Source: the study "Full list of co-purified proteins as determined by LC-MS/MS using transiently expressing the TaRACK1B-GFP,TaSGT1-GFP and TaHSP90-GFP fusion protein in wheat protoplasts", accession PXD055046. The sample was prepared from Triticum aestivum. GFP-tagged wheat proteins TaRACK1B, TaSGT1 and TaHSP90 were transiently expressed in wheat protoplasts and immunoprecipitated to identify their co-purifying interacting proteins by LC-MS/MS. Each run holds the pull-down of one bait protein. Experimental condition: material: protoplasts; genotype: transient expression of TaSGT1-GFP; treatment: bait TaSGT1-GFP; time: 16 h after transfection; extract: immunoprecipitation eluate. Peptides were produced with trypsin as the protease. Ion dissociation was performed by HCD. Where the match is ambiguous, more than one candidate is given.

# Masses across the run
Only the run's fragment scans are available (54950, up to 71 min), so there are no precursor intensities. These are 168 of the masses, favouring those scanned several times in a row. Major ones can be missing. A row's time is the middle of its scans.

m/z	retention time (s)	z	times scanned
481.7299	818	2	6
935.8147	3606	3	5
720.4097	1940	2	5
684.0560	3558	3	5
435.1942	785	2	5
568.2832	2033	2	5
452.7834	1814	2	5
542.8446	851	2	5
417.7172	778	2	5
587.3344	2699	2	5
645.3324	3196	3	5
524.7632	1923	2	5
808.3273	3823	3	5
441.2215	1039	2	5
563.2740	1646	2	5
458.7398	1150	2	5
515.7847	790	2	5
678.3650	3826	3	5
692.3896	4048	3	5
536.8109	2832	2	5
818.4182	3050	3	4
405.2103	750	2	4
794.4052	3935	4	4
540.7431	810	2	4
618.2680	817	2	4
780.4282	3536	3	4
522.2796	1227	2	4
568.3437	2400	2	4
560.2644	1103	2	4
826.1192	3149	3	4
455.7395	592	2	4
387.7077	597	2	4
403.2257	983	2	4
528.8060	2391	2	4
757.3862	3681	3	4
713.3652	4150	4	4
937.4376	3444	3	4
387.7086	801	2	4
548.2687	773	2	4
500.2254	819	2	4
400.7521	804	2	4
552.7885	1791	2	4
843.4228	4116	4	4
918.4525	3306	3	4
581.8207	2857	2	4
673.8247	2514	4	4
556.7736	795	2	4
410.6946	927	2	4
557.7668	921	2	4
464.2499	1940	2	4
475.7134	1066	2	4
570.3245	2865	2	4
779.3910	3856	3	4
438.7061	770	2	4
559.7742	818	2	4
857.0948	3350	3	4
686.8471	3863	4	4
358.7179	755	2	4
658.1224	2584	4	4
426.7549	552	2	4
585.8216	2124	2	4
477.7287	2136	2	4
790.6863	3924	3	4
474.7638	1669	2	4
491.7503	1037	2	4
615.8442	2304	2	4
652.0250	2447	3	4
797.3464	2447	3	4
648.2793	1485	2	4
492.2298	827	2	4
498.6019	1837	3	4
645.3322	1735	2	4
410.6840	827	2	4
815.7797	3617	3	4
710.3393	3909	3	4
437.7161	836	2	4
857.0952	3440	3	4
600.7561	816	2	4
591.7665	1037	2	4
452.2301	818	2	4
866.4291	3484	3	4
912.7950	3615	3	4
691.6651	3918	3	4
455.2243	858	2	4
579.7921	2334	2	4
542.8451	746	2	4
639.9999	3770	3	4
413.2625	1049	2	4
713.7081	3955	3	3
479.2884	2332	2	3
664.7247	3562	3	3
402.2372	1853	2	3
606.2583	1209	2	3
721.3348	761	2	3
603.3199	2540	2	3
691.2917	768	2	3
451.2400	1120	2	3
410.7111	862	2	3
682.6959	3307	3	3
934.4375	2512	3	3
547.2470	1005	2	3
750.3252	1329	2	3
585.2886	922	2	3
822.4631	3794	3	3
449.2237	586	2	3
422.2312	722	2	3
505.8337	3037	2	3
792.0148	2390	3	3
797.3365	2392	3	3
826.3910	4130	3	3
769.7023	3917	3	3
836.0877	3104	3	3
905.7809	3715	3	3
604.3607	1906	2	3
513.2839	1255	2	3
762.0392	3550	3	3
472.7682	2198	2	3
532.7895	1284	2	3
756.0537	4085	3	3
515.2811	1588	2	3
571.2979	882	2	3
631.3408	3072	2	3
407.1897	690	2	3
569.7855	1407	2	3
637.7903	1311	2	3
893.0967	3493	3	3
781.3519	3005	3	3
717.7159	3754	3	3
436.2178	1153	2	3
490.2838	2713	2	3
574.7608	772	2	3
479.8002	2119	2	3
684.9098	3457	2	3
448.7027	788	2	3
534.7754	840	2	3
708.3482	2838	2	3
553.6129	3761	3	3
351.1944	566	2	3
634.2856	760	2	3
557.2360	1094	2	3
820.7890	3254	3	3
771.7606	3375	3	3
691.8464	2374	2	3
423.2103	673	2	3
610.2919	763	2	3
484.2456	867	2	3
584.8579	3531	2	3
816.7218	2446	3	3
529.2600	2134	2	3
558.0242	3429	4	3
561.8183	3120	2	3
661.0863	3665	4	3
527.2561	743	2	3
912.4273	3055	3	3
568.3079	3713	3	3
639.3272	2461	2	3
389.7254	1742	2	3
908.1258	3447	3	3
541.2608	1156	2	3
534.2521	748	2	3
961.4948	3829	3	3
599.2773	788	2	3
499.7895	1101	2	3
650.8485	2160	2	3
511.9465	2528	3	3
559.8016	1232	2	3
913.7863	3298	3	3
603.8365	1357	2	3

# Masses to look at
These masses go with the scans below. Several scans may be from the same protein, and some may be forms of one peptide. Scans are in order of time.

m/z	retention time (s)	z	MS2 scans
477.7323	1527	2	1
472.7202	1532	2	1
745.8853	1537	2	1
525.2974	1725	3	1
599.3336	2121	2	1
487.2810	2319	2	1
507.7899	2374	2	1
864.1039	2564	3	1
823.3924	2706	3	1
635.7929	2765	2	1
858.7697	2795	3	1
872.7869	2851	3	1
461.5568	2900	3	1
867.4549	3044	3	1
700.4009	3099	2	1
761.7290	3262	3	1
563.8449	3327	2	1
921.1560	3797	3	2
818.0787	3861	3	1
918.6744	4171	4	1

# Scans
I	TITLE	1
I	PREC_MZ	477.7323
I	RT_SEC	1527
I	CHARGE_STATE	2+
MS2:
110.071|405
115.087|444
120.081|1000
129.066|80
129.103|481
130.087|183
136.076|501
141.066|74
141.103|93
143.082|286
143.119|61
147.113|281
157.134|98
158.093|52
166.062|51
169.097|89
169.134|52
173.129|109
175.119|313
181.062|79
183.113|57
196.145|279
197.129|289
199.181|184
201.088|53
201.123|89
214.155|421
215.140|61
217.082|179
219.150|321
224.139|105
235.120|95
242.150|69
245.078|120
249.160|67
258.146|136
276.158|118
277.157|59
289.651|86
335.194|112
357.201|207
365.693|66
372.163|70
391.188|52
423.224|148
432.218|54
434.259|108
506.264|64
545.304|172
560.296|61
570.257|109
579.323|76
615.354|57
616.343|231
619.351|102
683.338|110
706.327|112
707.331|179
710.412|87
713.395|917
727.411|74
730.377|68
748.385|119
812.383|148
Candidate sequences:
* AAELM[+15.9949]FEK | 0.95
Protein: Actin-related protein 4 (LOC123122570, A0A3B6MVE9)
Peak annotations: a2+ (115.087); immonium F (120.081); y1-H2O+ (129.103); y1-NH3+ (130.087); b2+ (143.082); y1+ (147.113); y2-H2O+ (258.146); y2+ (276.158); y3+ (423.224); y4-CH4SO+ (506.264); y4+ (570.257); y5+ (683.338); y6-CH4SO+ (748.385); y6+ (812.383)

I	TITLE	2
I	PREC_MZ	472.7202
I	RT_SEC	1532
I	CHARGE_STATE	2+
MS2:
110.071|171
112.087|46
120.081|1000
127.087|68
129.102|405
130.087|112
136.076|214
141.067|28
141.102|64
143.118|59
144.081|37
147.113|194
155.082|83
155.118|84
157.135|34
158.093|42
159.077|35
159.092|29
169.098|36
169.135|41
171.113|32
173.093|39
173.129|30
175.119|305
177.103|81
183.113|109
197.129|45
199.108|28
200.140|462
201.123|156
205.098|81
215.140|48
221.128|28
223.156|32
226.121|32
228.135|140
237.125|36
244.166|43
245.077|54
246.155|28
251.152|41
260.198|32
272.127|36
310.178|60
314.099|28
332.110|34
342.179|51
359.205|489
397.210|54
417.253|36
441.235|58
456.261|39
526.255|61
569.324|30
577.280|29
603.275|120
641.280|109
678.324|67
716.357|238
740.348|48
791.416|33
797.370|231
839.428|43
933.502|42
Candidate sequences:
* FGVDESYK | 0.99
Protein: Beta-hexosaminidase (LOC123133269, A0A3B5YZC7)
Peak annotations: immonium F (120.081); y1-H2O+ (129.102); y1-NH3+ (130.087); immonium Y (136.076); y1+ (147.113); a2+ (177.103); b2+ (205.098); int GVD (272.127); y2+ (310.178); int DES-H2O (314.099); int DES (332.110); y3+ (397.210); y4+ (526.255); y5+ (641.280); y6+ (740.348); y7+ (797.370)

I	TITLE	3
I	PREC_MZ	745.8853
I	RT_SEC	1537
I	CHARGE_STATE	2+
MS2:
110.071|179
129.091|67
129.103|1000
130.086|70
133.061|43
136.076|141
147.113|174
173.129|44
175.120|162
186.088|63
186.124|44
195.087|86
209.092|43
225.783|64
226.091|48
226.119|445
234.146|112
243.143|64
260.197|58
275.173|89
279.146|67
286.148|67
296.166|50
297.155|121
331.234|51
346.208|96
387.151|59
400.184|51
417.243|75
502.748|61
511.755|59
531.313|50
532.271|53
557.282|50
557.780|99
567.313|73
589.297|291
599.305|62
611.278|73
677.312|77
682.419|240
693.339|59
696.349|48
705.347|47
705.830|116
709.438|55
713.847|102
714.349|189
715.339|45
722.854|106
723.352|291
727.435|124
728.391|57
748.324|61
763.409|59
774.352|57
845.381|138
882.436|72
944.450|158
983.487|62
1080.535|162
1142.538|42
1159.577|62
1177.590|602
Candidate sequences:
* ANKPPTWEYAVSK | 0.99
Protein: NAD-dependent epimerase/dehydratase domain-containing protein (A0A3B6CDS9)
Peak annotations: y1-H2O+ (129.103); y1-NH3+ (130.086); immonium Y (136.076); y1+ (147.113); b2+ (186.088); y2+ (234.146); b3-NH3+ (297.155); y5+ (567.313); y10++ (589.297); y6+ (696.349); int PPTWEY (774.352); y7+ (882.436); y8+ (983.487); y9+ (1080.535); y10-H2O+ (1159.577); y10+ (1177.590)

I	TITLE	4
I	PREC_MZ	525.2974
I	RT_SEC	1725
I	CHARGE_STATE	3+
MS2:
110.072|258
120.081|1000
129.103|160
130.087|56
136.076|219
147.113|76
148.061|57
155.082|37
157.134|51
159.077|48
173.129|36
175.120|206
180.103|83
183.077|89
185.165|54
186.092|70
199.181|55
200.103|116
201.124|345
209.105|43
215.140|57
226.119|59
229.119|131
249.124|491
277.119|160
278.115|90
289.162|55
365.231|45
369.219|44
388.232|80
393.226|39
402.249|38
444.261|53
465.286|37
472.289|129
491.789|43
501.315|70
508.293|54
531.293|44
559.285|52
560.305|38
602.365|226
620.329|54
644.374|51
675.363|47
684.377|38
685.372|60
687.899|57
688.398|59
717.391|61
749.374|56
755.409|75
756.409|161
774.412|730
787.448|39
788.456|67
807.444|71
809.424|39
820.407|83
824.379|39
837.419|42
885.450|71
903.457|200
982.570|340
Candidate sequences:
* AQAIAHPQIIEVQR | 0.90
Protein: DUF7725 domain-containing protein (CFC21_109119, A0A9R1MJS4)
Peak annotations: immonium H (110.072); y1+ (175.120); b2-NH3+ (183.077); b2+ (200.103); y3+ (402.249); y8++ (491.789); y4+ (531.293); y5+ (644.374); y12++ (687.899); y12++ iso1 (688.398); precursor++ (787.448); y8+ (982.570)
Probable second peptide in the scan: FEGDTLVNR/2 at m/z 525.76, with b2+ (277.119); y2+ (289.162); y3+ (388.232); y4+ (501.315); y5+ (602.365); y6+ (717.391); y7+ (774.412); y8+ (903.457)

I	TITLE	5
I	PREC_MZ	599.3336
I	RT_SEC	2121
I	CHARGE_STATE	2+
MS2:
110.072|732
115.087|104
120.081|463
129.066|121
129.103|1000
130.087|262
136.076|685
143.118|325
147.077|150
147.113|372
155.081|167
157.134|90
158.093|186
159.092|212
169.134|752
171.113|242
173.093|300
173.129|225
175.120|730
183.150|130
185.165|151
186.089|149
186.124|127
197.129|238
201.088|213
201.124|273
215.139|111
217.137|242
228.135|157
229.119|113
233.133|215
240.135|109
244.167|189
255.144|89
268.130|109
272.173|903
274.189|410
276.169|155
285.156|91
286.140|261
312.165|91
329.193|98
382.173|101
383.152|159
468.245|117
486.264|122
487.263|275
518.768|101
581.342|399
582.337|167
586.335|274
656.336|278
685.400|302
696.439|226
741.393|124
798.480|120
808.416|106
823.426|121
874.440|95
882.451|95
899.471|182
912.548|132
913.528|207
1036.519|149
Candidate sequences:
* QGVDIVVGTPGR | 0.98
Protein: DEAD-box ATP-dependent RNA helicase 7 (CFC21_078653, A0A9R1L141)
Peak annotations: a2+ (158.093); y1+ (175.120); b2+ (186.089); b3-NH3+ (268.130); b3+ (285.156); y3-NH3+ (312.165); y3+ (329.193); b4-H2O+ (382.173); b4-NH3+ (383.152); y5+ (487.263); y6+ (586.335); y7+ (685.400); y8+ (798.480)

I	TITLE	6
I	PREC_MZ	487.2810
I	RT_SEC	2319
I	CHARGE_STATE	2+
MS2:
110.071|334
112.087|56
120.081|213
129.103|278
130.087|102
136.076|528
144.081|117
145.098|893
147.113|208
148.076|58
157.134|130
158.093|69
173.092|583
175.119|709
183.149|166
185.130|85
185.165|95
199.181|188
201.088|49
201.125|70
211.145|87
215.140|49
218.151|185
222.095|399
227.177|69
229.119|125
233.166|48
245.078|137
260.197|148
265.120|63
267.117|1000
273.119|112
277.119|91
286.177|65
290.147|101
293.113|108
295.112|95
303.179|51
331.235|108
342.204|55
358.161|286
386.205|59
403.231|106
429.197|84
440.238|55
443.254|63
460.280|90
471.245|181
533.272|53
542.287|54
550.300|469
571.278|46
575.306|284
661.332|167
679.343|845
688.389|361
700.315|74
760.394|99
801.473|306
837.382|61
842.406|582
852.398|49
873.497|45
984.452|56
Candidate sequences:
* TALIDEIAK | 0.99
Protein: ATP synthase delta chain, chloroplastic (LOC123128356, A0A3B6NUT1)
Peak annotations: y1-H2O+ (129.103); y1-NH3+ (130.087); a2+ (145.098); y1+ (147.113); b2+ (173.092); y2-NH3+ (201.125); y2+ (218.151); b3+ (286.177); y3+ (331.235); int LID (342.204); int IDE (358.161); int DEIA (429.197); y4-NH3+ (443.254); y4+ (460.280); int LIDE (471.245); y5+ (575.306); y6+ (688.389); y7+ (801.473)

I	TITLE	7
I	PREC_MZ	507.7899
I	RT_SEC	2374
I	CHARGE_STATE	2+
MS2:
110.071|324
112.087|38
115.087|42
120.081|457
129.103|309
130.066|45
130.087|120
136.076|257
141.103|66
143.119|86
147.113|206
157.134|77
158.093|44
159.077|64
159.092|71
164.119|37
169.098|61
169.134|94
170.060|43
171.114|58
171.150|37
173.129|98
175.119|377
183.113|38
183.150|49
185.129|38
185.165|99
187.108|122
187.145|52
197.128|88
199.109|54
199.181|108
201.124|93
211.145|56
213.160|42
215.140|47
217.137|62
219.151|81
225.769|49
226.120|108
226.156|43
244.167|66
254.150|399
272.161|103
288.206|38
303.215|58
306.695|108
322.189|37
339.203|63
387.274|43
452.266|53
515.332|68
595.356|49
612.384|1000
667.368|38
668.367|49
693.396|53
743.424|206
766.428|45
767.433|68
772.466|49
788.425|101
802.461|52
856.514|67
Candidate sequences:
* ASLMPQIVR | 0.99
Protein: ATP synthase delta chain, chloroplastic (LOC123128356, A0A3B6NUT1)
Peak annotations: immonium R-NH3 (112.087); y1-NH3+ (158.093); b2+ (159.077); y1+ (175.119); a3+ (244.167); b3-H2O+ (254.150); b3+ (272.161); y5++ (306.695); int PQI (339.203); y3+ (387.274); y4+ (515.332); y5-NH3+ (595.356); y5+ (612.384); y6+ (743.424); y7+ (856.514)

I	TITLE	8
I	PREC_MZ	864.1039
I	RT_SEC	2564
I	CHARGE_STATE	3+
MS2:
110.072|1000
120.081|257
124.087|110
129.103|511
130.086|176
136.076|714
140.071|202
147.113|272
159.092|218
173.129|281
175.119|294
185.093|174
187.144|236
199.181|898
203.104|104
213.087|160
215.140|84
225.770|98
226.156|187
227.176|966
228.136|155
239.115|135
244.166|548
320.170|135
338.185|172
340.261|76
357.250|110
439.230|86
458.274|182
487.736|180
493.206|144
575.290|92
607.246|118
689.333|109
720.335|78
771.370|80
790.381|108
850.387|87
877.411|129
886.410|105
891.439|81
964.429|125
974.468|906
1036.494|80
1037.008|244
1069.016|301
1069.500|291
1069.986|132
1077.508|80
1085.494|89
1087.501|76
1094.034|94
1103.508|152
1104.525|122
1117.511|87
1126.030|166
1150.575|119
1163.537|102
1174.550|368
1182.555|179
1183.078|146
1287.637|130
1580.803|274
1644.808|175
Candidate sequences:
* LLINPEEHPM[+15.9949]LIAEPSTNSGQQR | 0.99
Protein: a variant or close relative of Actin-related protein 4 (LOC123122570, A0A3B6MVE9)
Peak annotations: immonium H (110.072); y1+ (175.119); int PS (185.093); a2+ (199.181); b2+ (227.176); int IN (228.136); b3+ (340.261); y9++ (487.736); int PEEH (493.206); y5+ (575.290); y6+ (689.333); y7+ (790.381); y8+ (877.411); y16++ (891.439); y9+ (974.468); y19-CH4SO++ (1037.008); y19++ (1069.016); y10-H2O+ (1085.494); y20-CH4SO++ (1094.034); y10+ (1103.508); y20-NH3++ (1117.511); y20++ (1126.030); y21-CH4SO++ (1150.575); y11+ (1174.550); y21++ (1182.555); y12+ (1287.637); y15-CH4SO+ (1580.803); y15+ (1644.808)

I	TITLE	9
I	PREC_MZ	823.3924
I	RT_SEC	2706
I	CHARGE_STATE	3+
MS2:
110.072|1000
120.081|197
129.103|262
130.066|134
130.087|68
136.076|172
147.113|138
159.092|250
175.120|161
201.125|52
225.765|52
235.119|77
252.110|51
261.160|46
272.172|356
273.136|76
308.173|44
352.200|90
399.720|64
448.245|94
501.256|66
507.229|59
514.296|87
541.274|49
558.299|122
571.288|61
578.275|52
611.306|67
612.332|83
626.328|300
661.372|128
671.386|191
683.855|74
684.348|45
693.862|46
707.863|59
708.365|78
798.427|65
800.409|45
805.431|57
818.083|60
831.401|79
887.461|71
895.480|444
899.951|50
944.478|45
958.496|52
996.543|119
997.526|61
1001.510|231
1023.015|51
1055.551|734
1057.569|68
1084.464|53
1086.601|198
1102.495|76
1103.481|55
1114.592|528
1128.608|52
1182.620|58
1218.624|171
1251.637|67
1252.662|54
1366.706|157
Candidate sequences:
* LTHNSFEDGTPSWTPHFLEPR | 0.99
Protein: Dipeptidylpeptidase IV N-terminal domain-containing protein (LOC123114213, A0A3B6LW93)
Peak annotations: immonium H (110.072); immonium F (120.081); immonium W (159.092); y1+ (175.120); int PH (235.119); int HN (252.110); int FL (261.160); y2+ (272.172); b3+ (352.200); y6++ (399.720); y7++ (448.245); y4+ (514.296); y10-H2O++ (626.328); y5+ (661.372); y11++ (683.855); y6+ (798.427); y7+ (895.480); y8+ (996.543); b10-H2O+ (1084.464); b10+ (1102.495); y9+ (1182.620); y10-H2O+ (1251.637); y11+ (1366.706)

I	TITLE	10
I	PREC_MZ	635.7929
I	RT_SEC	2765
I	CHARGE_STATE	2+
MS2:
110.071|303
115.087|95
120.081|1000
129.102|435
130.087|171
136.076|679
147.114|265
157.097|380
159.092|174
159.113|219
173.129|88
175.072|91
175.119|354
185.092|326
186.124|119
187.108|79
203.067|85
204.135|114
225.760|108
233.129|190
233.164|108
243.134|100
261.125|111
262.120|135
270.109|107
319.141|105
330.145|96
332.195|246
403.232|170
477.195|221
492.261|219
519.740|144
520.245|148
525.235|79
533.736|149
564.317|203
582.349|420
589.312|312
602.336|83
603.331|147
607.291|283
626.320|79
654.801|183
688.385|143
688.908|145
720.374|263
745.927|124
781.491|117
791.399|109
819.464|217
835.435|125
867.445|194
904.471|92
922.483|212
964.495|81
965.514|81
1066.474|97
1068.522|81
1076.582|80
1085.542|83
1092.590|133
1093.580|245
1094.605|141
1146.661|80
Candidate sequences:
* DSSNFIDMSVR | 0.99
Protein: ATP synthase delta chain, chloroplastic (LOC123128356, A0A3B6NUT1)
Peak annotations: immonium F (120.081); a2+ (175.072); y1+ (175.119); b2+ (203.067); y4+ (492.261); y5+ (607.291); y6+ (720.374); y7+ (867.445); y9+ (1068.522)

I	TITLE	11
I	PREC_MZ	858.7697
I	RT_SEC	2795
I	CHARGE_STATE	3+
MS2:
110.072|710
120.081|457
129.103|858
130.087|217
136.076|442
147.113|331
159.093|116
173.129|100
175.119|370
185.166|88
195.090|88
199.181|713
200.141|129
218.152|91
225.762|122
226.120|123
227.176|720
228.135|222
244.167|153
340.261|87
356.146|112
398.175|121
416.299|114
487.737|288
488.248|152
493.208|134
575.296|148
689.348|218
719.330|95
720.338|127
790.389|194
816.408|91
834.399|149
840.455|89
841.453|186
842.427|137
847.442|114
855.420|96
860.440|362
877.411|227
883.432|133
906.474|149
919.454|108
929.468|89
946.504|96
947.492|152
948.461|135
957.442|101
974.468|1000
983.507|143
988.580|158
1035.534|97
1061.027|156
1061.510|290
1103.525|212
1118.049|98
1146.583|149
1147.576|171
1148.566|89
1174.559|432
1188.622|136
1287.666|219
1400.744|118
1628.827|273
Against scan 8, the neutral mass is about 16.00 Da lighter. Shared peaks include scan 8's y1+, y5+, y7+, y8+, y9+, y9++, y10+ and y11+. Shifted by that mass, divided by the ion's charge: scan 8's y15+ to 1628.827, y16++ to 883.432.
Candidate sequences:
* LLINPEEHPMLIAEPSTNSGQQR | 0.99
Protein: a variant or close relative of Actin-related protein 4 (LOC123122570, A0A3B6MVE9)
Peak annotations: immonium H (110.072); y1+ (175.119); a2+ (199.181); int IN-CO (200.141); b2+ (227.176); int IN (228.135); b3+ (340.261); int PEE (356.146); y9++ (487.737); y4+ (488.248); int PEEH (493.208); y5+ (575.296); y7+ (790.389); b15-H2O++ (840.455); y8+ (877.411); y16++ (883.432); b8-NH3+ (929.468); b8+ (946.504); y9-NH3+ (957.442); y9+ (974.468); b19-NH3++ (1035.534); y10+ (1103.525); y11+ (1174.559); b11+ (1287.666); b12+ (1400.744); y15+ (1628.827)

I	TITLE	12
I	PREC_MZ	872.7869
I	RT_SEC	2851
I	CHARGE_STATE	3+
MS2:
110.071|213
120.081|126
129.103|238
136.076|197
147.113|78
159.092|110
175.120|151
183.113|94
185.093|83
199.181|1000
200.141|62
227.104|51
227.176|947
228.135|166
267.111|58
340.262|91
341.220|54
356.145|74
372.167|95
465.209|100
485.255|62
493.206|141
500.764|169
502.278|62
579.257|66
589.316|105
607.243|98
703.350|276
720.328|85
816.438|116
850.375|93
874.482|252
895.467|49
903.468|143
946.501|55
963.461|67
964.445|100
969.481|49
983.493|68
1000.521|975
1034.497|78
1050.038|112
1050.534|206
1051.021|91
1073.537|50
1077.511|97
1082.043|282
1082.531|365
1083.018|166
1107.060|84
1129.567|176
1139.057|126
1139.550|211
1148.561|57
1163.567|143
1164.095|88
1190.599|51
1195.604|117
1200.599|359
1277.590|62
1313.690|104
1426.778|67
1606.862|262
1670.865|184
Candidate sequences:
* LLINPEEHPM[+15.9949]LIAEPSINSAQQR | 0.99
Protein: Actin-related protein 4 (LOC123122570, A0A3B6MVE9)
Peak annotations: immonium H (110.071); y1+ (175.120); int PS (185.093); a2+ (199.181); int IN-CO (200.141); int PE (227.104); b2+ (227.176); int IN (228.135); int EH (267.111); b3+ (340.262); int LIN (341.220); int PEE (356.145); y4-NH3+ (485.255); int PEEH (493.206); y9++ (500.764); y4+ (502.278); y5+ (589.316); y6+ (703.350); y7+ (816.438); y16-H2O++ (895.467); y8+ (903.468); b8+ (946.501); y9-NH3+ (983.493); y9+ (1000.521); y19-CH4SO++ (1050.038); y19-CH4SO++ iso1 (1050.534); y19-NH3++ (1073.537); y19++ (1082.043); y20-CH4SO++ (1107.060); y10+ (1129.567); y20++ (1139.057); y20++ iso1 (1139.550); b10+ (1190.599); y21++ (1195.604); y11+ (1200.599); y12+ (1313.690); y13+ (1426.778); y15-CH4SO+ (1606.862); y15+ (1670.865)

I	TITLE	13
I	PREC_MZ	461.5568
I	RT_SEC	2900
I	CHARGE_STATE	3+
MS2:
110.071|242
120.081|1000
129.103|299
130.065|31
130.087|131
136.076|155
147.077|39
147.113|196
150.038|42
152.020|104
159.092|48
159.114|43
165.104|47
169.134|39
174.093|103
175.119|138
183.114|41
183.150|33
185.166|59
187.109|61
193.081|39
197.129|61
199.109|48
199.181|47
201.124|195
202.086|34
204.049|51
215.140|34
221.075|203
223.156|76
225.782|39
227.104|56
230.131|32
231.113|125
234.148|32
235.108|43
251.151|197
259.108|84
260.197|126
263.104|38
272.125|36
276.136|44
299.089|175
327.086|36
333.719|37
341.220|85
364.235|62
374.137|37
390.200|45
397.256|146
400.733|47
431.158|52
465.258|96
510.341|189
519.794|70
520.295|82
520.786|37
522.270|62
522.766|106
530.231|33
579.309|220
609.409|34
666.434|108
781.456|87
Candidate sequences: unassigned

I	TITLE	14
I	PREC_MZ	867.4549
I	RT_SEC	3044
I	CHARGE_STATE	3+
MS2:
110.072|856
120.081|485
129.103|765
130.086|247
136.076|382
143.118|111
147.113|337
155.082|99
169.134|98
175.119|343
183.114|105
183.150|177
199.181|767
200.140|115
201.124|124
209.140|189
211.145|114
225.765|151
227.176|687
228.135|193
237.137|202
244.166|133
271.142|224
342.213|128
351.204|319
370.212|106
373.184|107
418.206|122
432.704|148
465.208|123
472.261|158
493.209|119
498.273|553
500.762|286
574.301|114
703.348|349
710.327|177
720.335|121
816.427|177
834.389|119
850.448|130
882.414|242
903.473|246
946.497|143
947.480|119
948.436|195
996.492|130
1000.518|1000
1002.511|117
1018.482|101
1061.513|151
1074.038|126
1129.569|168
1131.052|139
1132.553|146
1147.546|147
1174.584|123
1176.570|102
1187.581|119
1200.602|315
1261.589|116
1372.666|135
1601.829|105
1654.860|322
Against scan 12, the neutral mass is about 16.00 Da lighter. Shared peaks include scan 12's y1+, y6+, y7+, y8+, y9+, y9++, y10+ and y11+. Shifted by that mass, divided by the ion's charge: scan 12's b10+ to 1174.584, y15+ to 1654.860, y19++ to 1074.038, y20++ to 1131.052, y21++ to 1187.581.
Candidate sequences:
* LLINPEEHPMLIAEPSINSAQQR | 0.99
Protein: Actin-related protein 4 (LOC123122570, A0A3B6MVE9)
Peak annotations: immonium H (110.072); y1+ (175.119); int SI-H2O (183.114); a2+ (199.181); int IN-CO (200.140); int SI (201.124); b2+ (227.176); int IN (228.135); y9++ (500.762); y6+ (703.348); y7+ (816.427); y8+ (903.473); b8+ (946.497); y9+ (1000.518); y19++ (1074.038); y10+ (1129.569); y20++ (1131.052); b10+ (1174.584); y21++ (1187.581); y11+ (1200.602); y15+ (1654.860)

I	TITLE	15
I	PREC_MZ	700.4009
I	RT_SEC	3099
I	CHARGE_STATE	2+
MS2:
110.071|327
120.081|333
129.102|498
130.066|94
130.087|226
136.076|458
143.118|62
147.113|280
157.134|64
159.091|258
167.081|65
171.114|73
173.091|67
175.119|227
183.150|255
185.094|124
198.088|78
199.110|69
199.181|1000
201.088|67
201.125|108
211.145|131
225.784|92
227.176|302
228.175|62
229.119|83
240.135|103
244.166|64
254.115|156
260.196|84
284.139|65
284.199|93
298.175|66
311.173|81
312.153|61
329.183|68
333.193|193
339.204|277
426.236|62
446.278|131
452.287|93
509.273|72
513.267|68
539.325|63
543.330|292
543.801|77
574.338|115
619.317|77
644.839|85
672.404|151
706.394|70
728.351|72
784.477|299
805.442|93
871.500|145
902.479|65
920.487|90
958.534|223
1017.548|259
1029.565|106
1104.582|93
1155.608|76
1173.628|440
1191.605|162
Candidate sequences:
* LLGSASSPIQIWK | 0.99
Protein: FGGY carbohydrate kinase domain-containing protein (A0A3B6PI23)
Peak annotations: y1-H2O+ (129.102); y1-NH3+ (130.087); y1+ (147.113); immonium W (159.091); a2+ (199.181); b2+ (227.176); b3+ (284.199); int SPI (298.175); int LGSA (329.183); y2+ (333.193); int PIQ (339.204); int SPIQ (426.236); y3+ (446.278); int PIQI (452.287); y4+ (574.338); y6+ (784.477); y7+ (871.500); y8+ (958.534); y9+ (1029.565); y11-H2O+ (1155.608); y11+ (1173.628)

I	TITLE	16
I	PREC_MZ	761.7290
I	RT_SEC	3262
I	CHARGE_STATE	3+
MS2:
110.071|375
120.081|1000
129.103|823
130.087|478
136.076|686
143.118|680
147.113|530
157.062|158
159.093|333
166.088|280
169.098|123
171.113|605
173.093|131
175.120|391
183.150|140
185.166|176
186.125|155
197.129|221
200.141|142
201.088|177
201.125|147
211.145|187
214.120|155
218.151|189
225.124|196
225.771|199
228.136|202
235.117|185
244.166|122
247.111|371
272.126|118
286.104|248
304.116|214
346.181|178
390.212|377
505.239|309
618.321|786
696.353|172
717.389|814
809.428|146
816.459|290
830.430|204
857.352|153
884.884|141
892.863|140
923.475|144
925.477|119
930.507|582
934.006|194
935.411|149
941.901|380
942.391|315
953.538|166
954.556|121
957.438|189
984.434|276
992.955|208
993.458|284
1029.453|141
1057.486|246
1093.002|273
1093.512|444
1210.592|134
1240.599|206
Candidate sequences:
* SSELQPHTVNFLNVVIDNTR | 0.99
Protein: ATP synthase delta chain, chloroplastic (LOC123128356, A0A3B6NUT1)
Peak annotations: immonium H (110.071); immonium F (120.081); b2-H2O+ (157.062); y1+ (175.120); b3-H2O+ (286.104); b3+ (304.116); y3+ (390.212); y4+ (505.239); y5+ (618.321); int PHTVNF (696.353); y6+ (717.389); y7+ (816.459); y16-NH3++ (925.477); y8+ (930.507); y16++ (934.006); b11+ (1240.599)

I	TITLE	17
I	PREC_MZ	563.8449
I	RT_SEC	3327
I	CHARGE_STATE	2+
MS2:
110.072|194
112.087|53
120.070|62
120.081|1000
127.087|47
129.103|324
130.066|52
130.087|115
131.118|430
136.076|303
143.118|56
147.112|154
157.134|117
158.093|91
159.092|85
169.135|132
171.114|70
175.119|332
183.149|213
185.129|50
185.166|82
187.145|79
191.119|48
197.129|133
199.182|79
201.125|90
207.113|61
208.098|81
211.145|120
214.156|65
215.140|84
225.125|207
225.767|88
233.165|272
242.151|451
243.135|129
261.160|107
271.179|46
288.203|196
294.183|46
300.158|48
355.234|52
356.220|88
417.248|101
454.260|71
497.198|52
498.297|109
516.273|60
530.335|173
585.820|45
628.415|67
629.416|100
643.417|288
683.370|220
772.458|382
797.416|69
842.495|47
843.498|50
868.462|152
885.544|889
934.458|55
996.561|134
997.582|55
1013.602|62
Candidate sequences:
* LQLELIELR | 0.99
Protein: DUF7725 domain-containing protein (CFC21_109119, A0A9R1MJS4)
Peak annotations: immonium R-NH3 (112.087); y1-NH3+ (158.093); y1+ (175.119); a2+ (214.156); b2-NH3+ (225.125); b2+ (242.151); y2-NH3+ (271.179); y2+ (288.203); b3+ (355.234); int LEL (356.220); y3+ (417.248); y8-H2O++ (498.297); y4+ (530.335); y5+ (643.417); y6+ (772.458); y7+ (885.544); y8+ (1013.602)

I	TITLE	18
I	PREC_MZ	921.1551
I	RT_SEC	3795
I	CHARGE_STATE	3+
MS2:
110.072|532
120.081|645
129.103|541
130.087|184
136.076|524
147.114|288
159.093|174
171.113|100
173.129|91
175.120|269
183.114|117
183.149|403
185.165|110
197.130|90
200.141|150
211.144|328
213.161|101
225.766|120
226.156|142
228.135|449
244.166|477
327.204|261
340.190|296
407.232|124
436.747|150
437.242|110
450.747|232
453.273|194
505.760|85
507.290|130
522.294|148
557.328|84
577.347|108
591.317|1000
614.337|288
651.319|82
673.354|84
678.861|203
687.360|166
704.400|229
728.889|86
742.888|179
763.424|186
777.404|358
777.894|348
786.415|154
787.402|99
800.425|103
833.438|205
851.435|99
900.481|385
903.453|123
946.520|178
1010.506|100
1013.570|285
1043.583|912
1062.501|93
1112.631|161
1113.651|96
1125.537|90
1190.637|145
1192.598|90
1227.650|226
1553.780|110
Candidate sequences:
* LNVLHWHIVDEQSFPLEIPSYPK | 0.85
Protein: Beta-hexosaminidase (LOC123133269, A0A3B5YZC7)
Peak annotations: immonium H (110.072); immonium F (120.081); y1-H2O+ (129.103); y1-NH3+ (130.087); immonium Y (136.076); y1+ (147.114); immonium W (159.093); int PL-CO (183.149); int VL-CO (185.165); a2+ (200.141); int PL (211.144); int VL (213.161); y2-H2O+ (226.156); b2+ (228.135); y2+ (244.166); b3+ (327.204); int PLE (340.190); y3+ (407.232); b7++ (450.747); int PLEI (453.273); b8++ (507.290); y9++ (522.294); b5+ (577.347); y5+ (591.317); b10++ (614.337); b11++ (678.861); y6+ (704.400); b12++ (742.888); b6+ (763.424); b13-H2O++ (777.404); b13-NH3++ (777.894); b13++ (786.415); y7+ (833.438); b14-NH3++ (851.435); b7+ (900.481); y8+ (946.520); b8+ (1013.570); y9+ (1043.583); b9+ (1112.631); y10+ (1190.637); b13-H2O+ (1553.780)

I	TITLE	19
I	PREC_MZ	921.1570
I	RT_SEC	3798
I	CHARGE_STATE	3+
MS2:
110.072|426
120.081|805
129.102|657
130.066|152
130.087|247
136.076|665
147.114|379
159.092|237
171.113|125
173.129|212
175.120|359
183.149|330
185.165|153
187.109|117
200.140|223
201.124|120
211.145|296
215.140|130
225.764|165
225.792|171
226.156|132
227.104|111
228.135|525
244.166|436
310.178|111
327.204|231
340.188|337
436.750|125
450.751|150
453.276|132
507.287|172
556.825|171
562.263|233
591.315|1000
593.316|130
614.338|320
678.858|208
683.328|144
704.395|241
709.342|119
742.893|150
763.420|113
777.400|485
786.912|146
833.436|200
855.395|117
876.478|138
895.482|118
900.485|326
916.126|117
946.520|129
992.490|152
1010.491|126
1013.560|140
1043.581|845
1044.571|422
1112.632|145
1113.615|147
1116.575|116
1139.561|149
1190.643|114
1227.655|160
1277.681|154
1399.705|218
The same precursor as scan 18 and at about the same time. The peaks in common include that scan's y1+, y2+, y5+, y6+, y7+, y8+, y9+ and y10+.
Candidate sequences:
* LNVLHWHIVDEQSFPLEIPSYPK | 0.85
Protein: Beta-hexosaminidase (LOC123133269, A0A3B5YZC7)
Peak annotations: immonium H (110.072); immonium F (120.081); y1-H2O+ (129.102); y1-NH3+ (130.087); immonium Y (136.076); y1+ (147.114); immonium W (159.092); int PL-CO (183.149); a2+ (200.140); int PL (211.145); y2-H2O+ (226.156); b2+ (228.135); y2+ (244.166); b3-NH3+ (310.178); b3+ (327.204); int PLE (340.188); b7++ (450.751); b8++ (507.287); b9++ (556.825); y5+ (591.315); b10++ (614.338); b11++ (678.858); y6+ (704.395); b12++ (742.893); b6+ (763.420); b13-H2O++ (777.400); y7+ (833.436); b7+ (900.485); y8+ (946.520); b8+ (1013.560); y9+ (1043.581); b9+ (1112.632); y10+ (1190.643); b10+ (1227.655); y11+ (1277.681)

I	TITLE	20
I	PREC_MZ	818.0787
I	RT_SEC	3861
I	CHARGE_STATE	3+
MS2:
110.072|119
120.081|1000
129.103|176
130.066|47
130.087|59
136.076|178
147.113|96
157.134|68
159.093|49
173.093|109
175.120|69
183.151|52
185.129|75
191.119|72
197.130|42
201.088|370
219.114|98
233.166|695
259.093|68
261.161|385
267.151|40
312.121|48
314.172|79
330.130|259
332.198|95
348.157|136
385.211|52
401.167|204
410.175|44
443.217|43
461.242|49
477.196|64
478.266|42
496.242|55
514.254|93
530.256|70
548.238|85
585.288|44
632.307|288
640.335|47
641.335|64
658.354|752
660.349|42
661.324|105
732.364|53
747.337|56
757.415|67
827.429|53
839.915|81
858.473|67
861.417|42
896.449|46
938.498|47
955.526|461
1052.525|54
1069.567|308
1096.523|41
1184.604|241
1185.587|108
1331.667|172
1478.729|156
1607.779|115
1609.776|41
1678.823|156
Candidate sequences:
* IFAEEAIAEFFDNPTVPREEK | 0.90
Protein: ATP synthase delta chain, chloroplastic (LOC123128356, A0A3B6NUT1)
Peak annotations: immonium F (120.081); y1-H2O+ (129.103); y2-NH3++ (130.066); y1-NH3+ (130.087); y1+ (147.113); int AI-CO (157.134); int AE-CO (173.093); int AI (185.129); int FA-CO (191.119); int VP (197.130); int AE (201.088); int FA (219.114); a2+ (233.166); int EE (259.093); b2+ (261.161); int AEE-H2O (312.121); int EAI (314.172); int AEE (330.130); b3+ (332.198); int FAE (348.157); int EAIA (385.211); int AEEA (401.167); int FFD (410.175); int EEAI (443.217); b4+ (461.242); y8++ (478.266); y5-H2O+ (640.335); y5-NH3+ (641.335); y5+ (658.354); b6+ (661.324); y6+ (757.415); b8-H2O+ (827.429); y14++ (839.915); y7+ (858.473); y15++ (896.449); y8-NH3+ (938.498); y8+ (955.526); y9+ (1069.567); y19++ (1096.523); y10+ (1184.604); y11+ (1331.667); y12+ (1478.729); y13+ (1607.779); y14+ (1678.823)

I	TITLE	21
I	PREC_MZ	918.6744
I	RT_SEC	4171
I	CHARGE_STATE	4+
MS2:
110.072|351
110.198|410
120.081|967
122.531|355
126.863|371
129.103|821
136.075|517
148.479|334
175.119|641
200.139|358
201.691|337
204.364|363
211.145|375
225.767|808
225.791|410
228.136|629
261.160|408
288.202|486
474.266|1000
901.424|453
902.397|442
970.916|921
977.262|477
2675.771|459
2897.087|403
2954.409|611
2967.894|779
Candidate sequences: unassigned

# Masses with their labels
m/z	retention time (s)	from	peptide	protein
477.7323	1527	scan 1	AAELM[+15.9949]FEK	Actin-related protein 4 (A0A3B6MVE9)
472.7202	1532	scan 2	FGVDESYK	Beta-hexosaminidase (A0A3B5YZC7)
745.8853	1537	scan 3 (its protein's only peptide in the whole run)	ANKPPTWEYAVSK	NAD-dependent epimerase/dehydratase domain-containing protein (A0A3B6CDS9) (rests on one peptide)
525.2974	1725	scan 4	AQAIAHPQIIEVQR	DUF7725 domain-containing protein (A0A9R1MJS4)
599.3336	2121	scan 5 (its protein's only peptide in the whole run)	QGVDIVVGTPGR	DEAD-box ATP-dependent RNA helicase 7 (A0A9R1L141) (rests on one peptide)
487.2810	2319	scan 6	TALIDEIAK	ATP synthase delta chain, chloroplastic (A0A3B6NUT1)
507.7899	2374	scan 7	ASLMPQIVR	ATP synthase delta chain, chloroplastic (A0A3B6NUT1)
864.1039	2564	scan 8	LLINPEEHPM[+15.9949]LIAEPSTNSGQQR	a variant or close relative of Actin-related protein 4 (A0A3B6MVE9)
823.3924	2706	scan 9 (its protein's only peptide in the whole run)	LTHNSFEDGTPSWTPHFLEPR	Dipeptidylpeptidase IV N-terminal domain-containing protein (A0A3B6LW93) (rests on one peptide)
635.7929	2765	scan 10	DSSNFIDMSVR	ATP synthase delta chain, chloroplastic (A0A3B6NUT1)
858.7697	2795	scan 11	LLINPEEHPMLIAEPSTNSGQQR	a variant or close relative of Actin-related protein 4 (A0A3B6MVE9)
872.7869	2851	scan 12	LLINPEEHPM[+15.9949]LIAEPSINSAQQR	Actin-related protein 4 (A0A3B6MVE9)
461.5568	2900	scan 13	unassigned	-
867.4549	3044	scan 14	LLINPEEHPMLIAEPSINSAQQR	Actin-related protein 4 (A0A3B6MVE9)
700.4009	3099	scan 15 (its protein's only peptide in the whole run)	LLGSASSPIQIWK	FGGY carbohydrate kinase domain-containing protein (A0A3B6PI23) (rests on one peptide)
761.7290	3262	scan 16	SSELQPHTVNFLNVVIDNTR	ATP synthase delta chain, chloroplastic (A0A3B6NUT1)
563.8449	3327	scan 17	LQLELIELR	DUF7725 domain-containing protein (A0A9R1MJS4)
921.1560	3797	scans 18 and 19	LNVLHWHIVDEQSFPLEIPSYPK	Beta-hexosaminidase (A0A3B5YZC7)
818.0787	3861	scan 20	IFAEEAIAEFFDNPTVPREEK	ATP synthase delta chain, chloroplastic (A0A3B6NUT1)
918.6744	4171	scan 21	unassigned	-

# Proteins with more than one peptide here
- Scans 1, 8, 11, 12 and 14: 3 peptides of Actin-related protein 4 (LOC123122570, A0A3B6MVE9) or of its close relatives.
- Scans 2, 18 and 19: 2 peptides of Beta-hexosaminidase (LOC123133269, A0A3B5YZC7). These scans cover residues 109-116 and 204-226 of its 526 residues.
- Scans 4 and 17: 2 peptides of DUF7725 domain-containing protein (CFC21_109119, A0A9R1MJS4). These scans cover residues 101-114 and 292-300 of its 807 residues.
- Scans 6, 7, 10, 16 and 20: 5 peptides of ATP synthase delta chain, chloroplastic (LOC123128356, A0A3B6NUT1). These scans cover residues 98-156 and 221-231 of its 250 residues.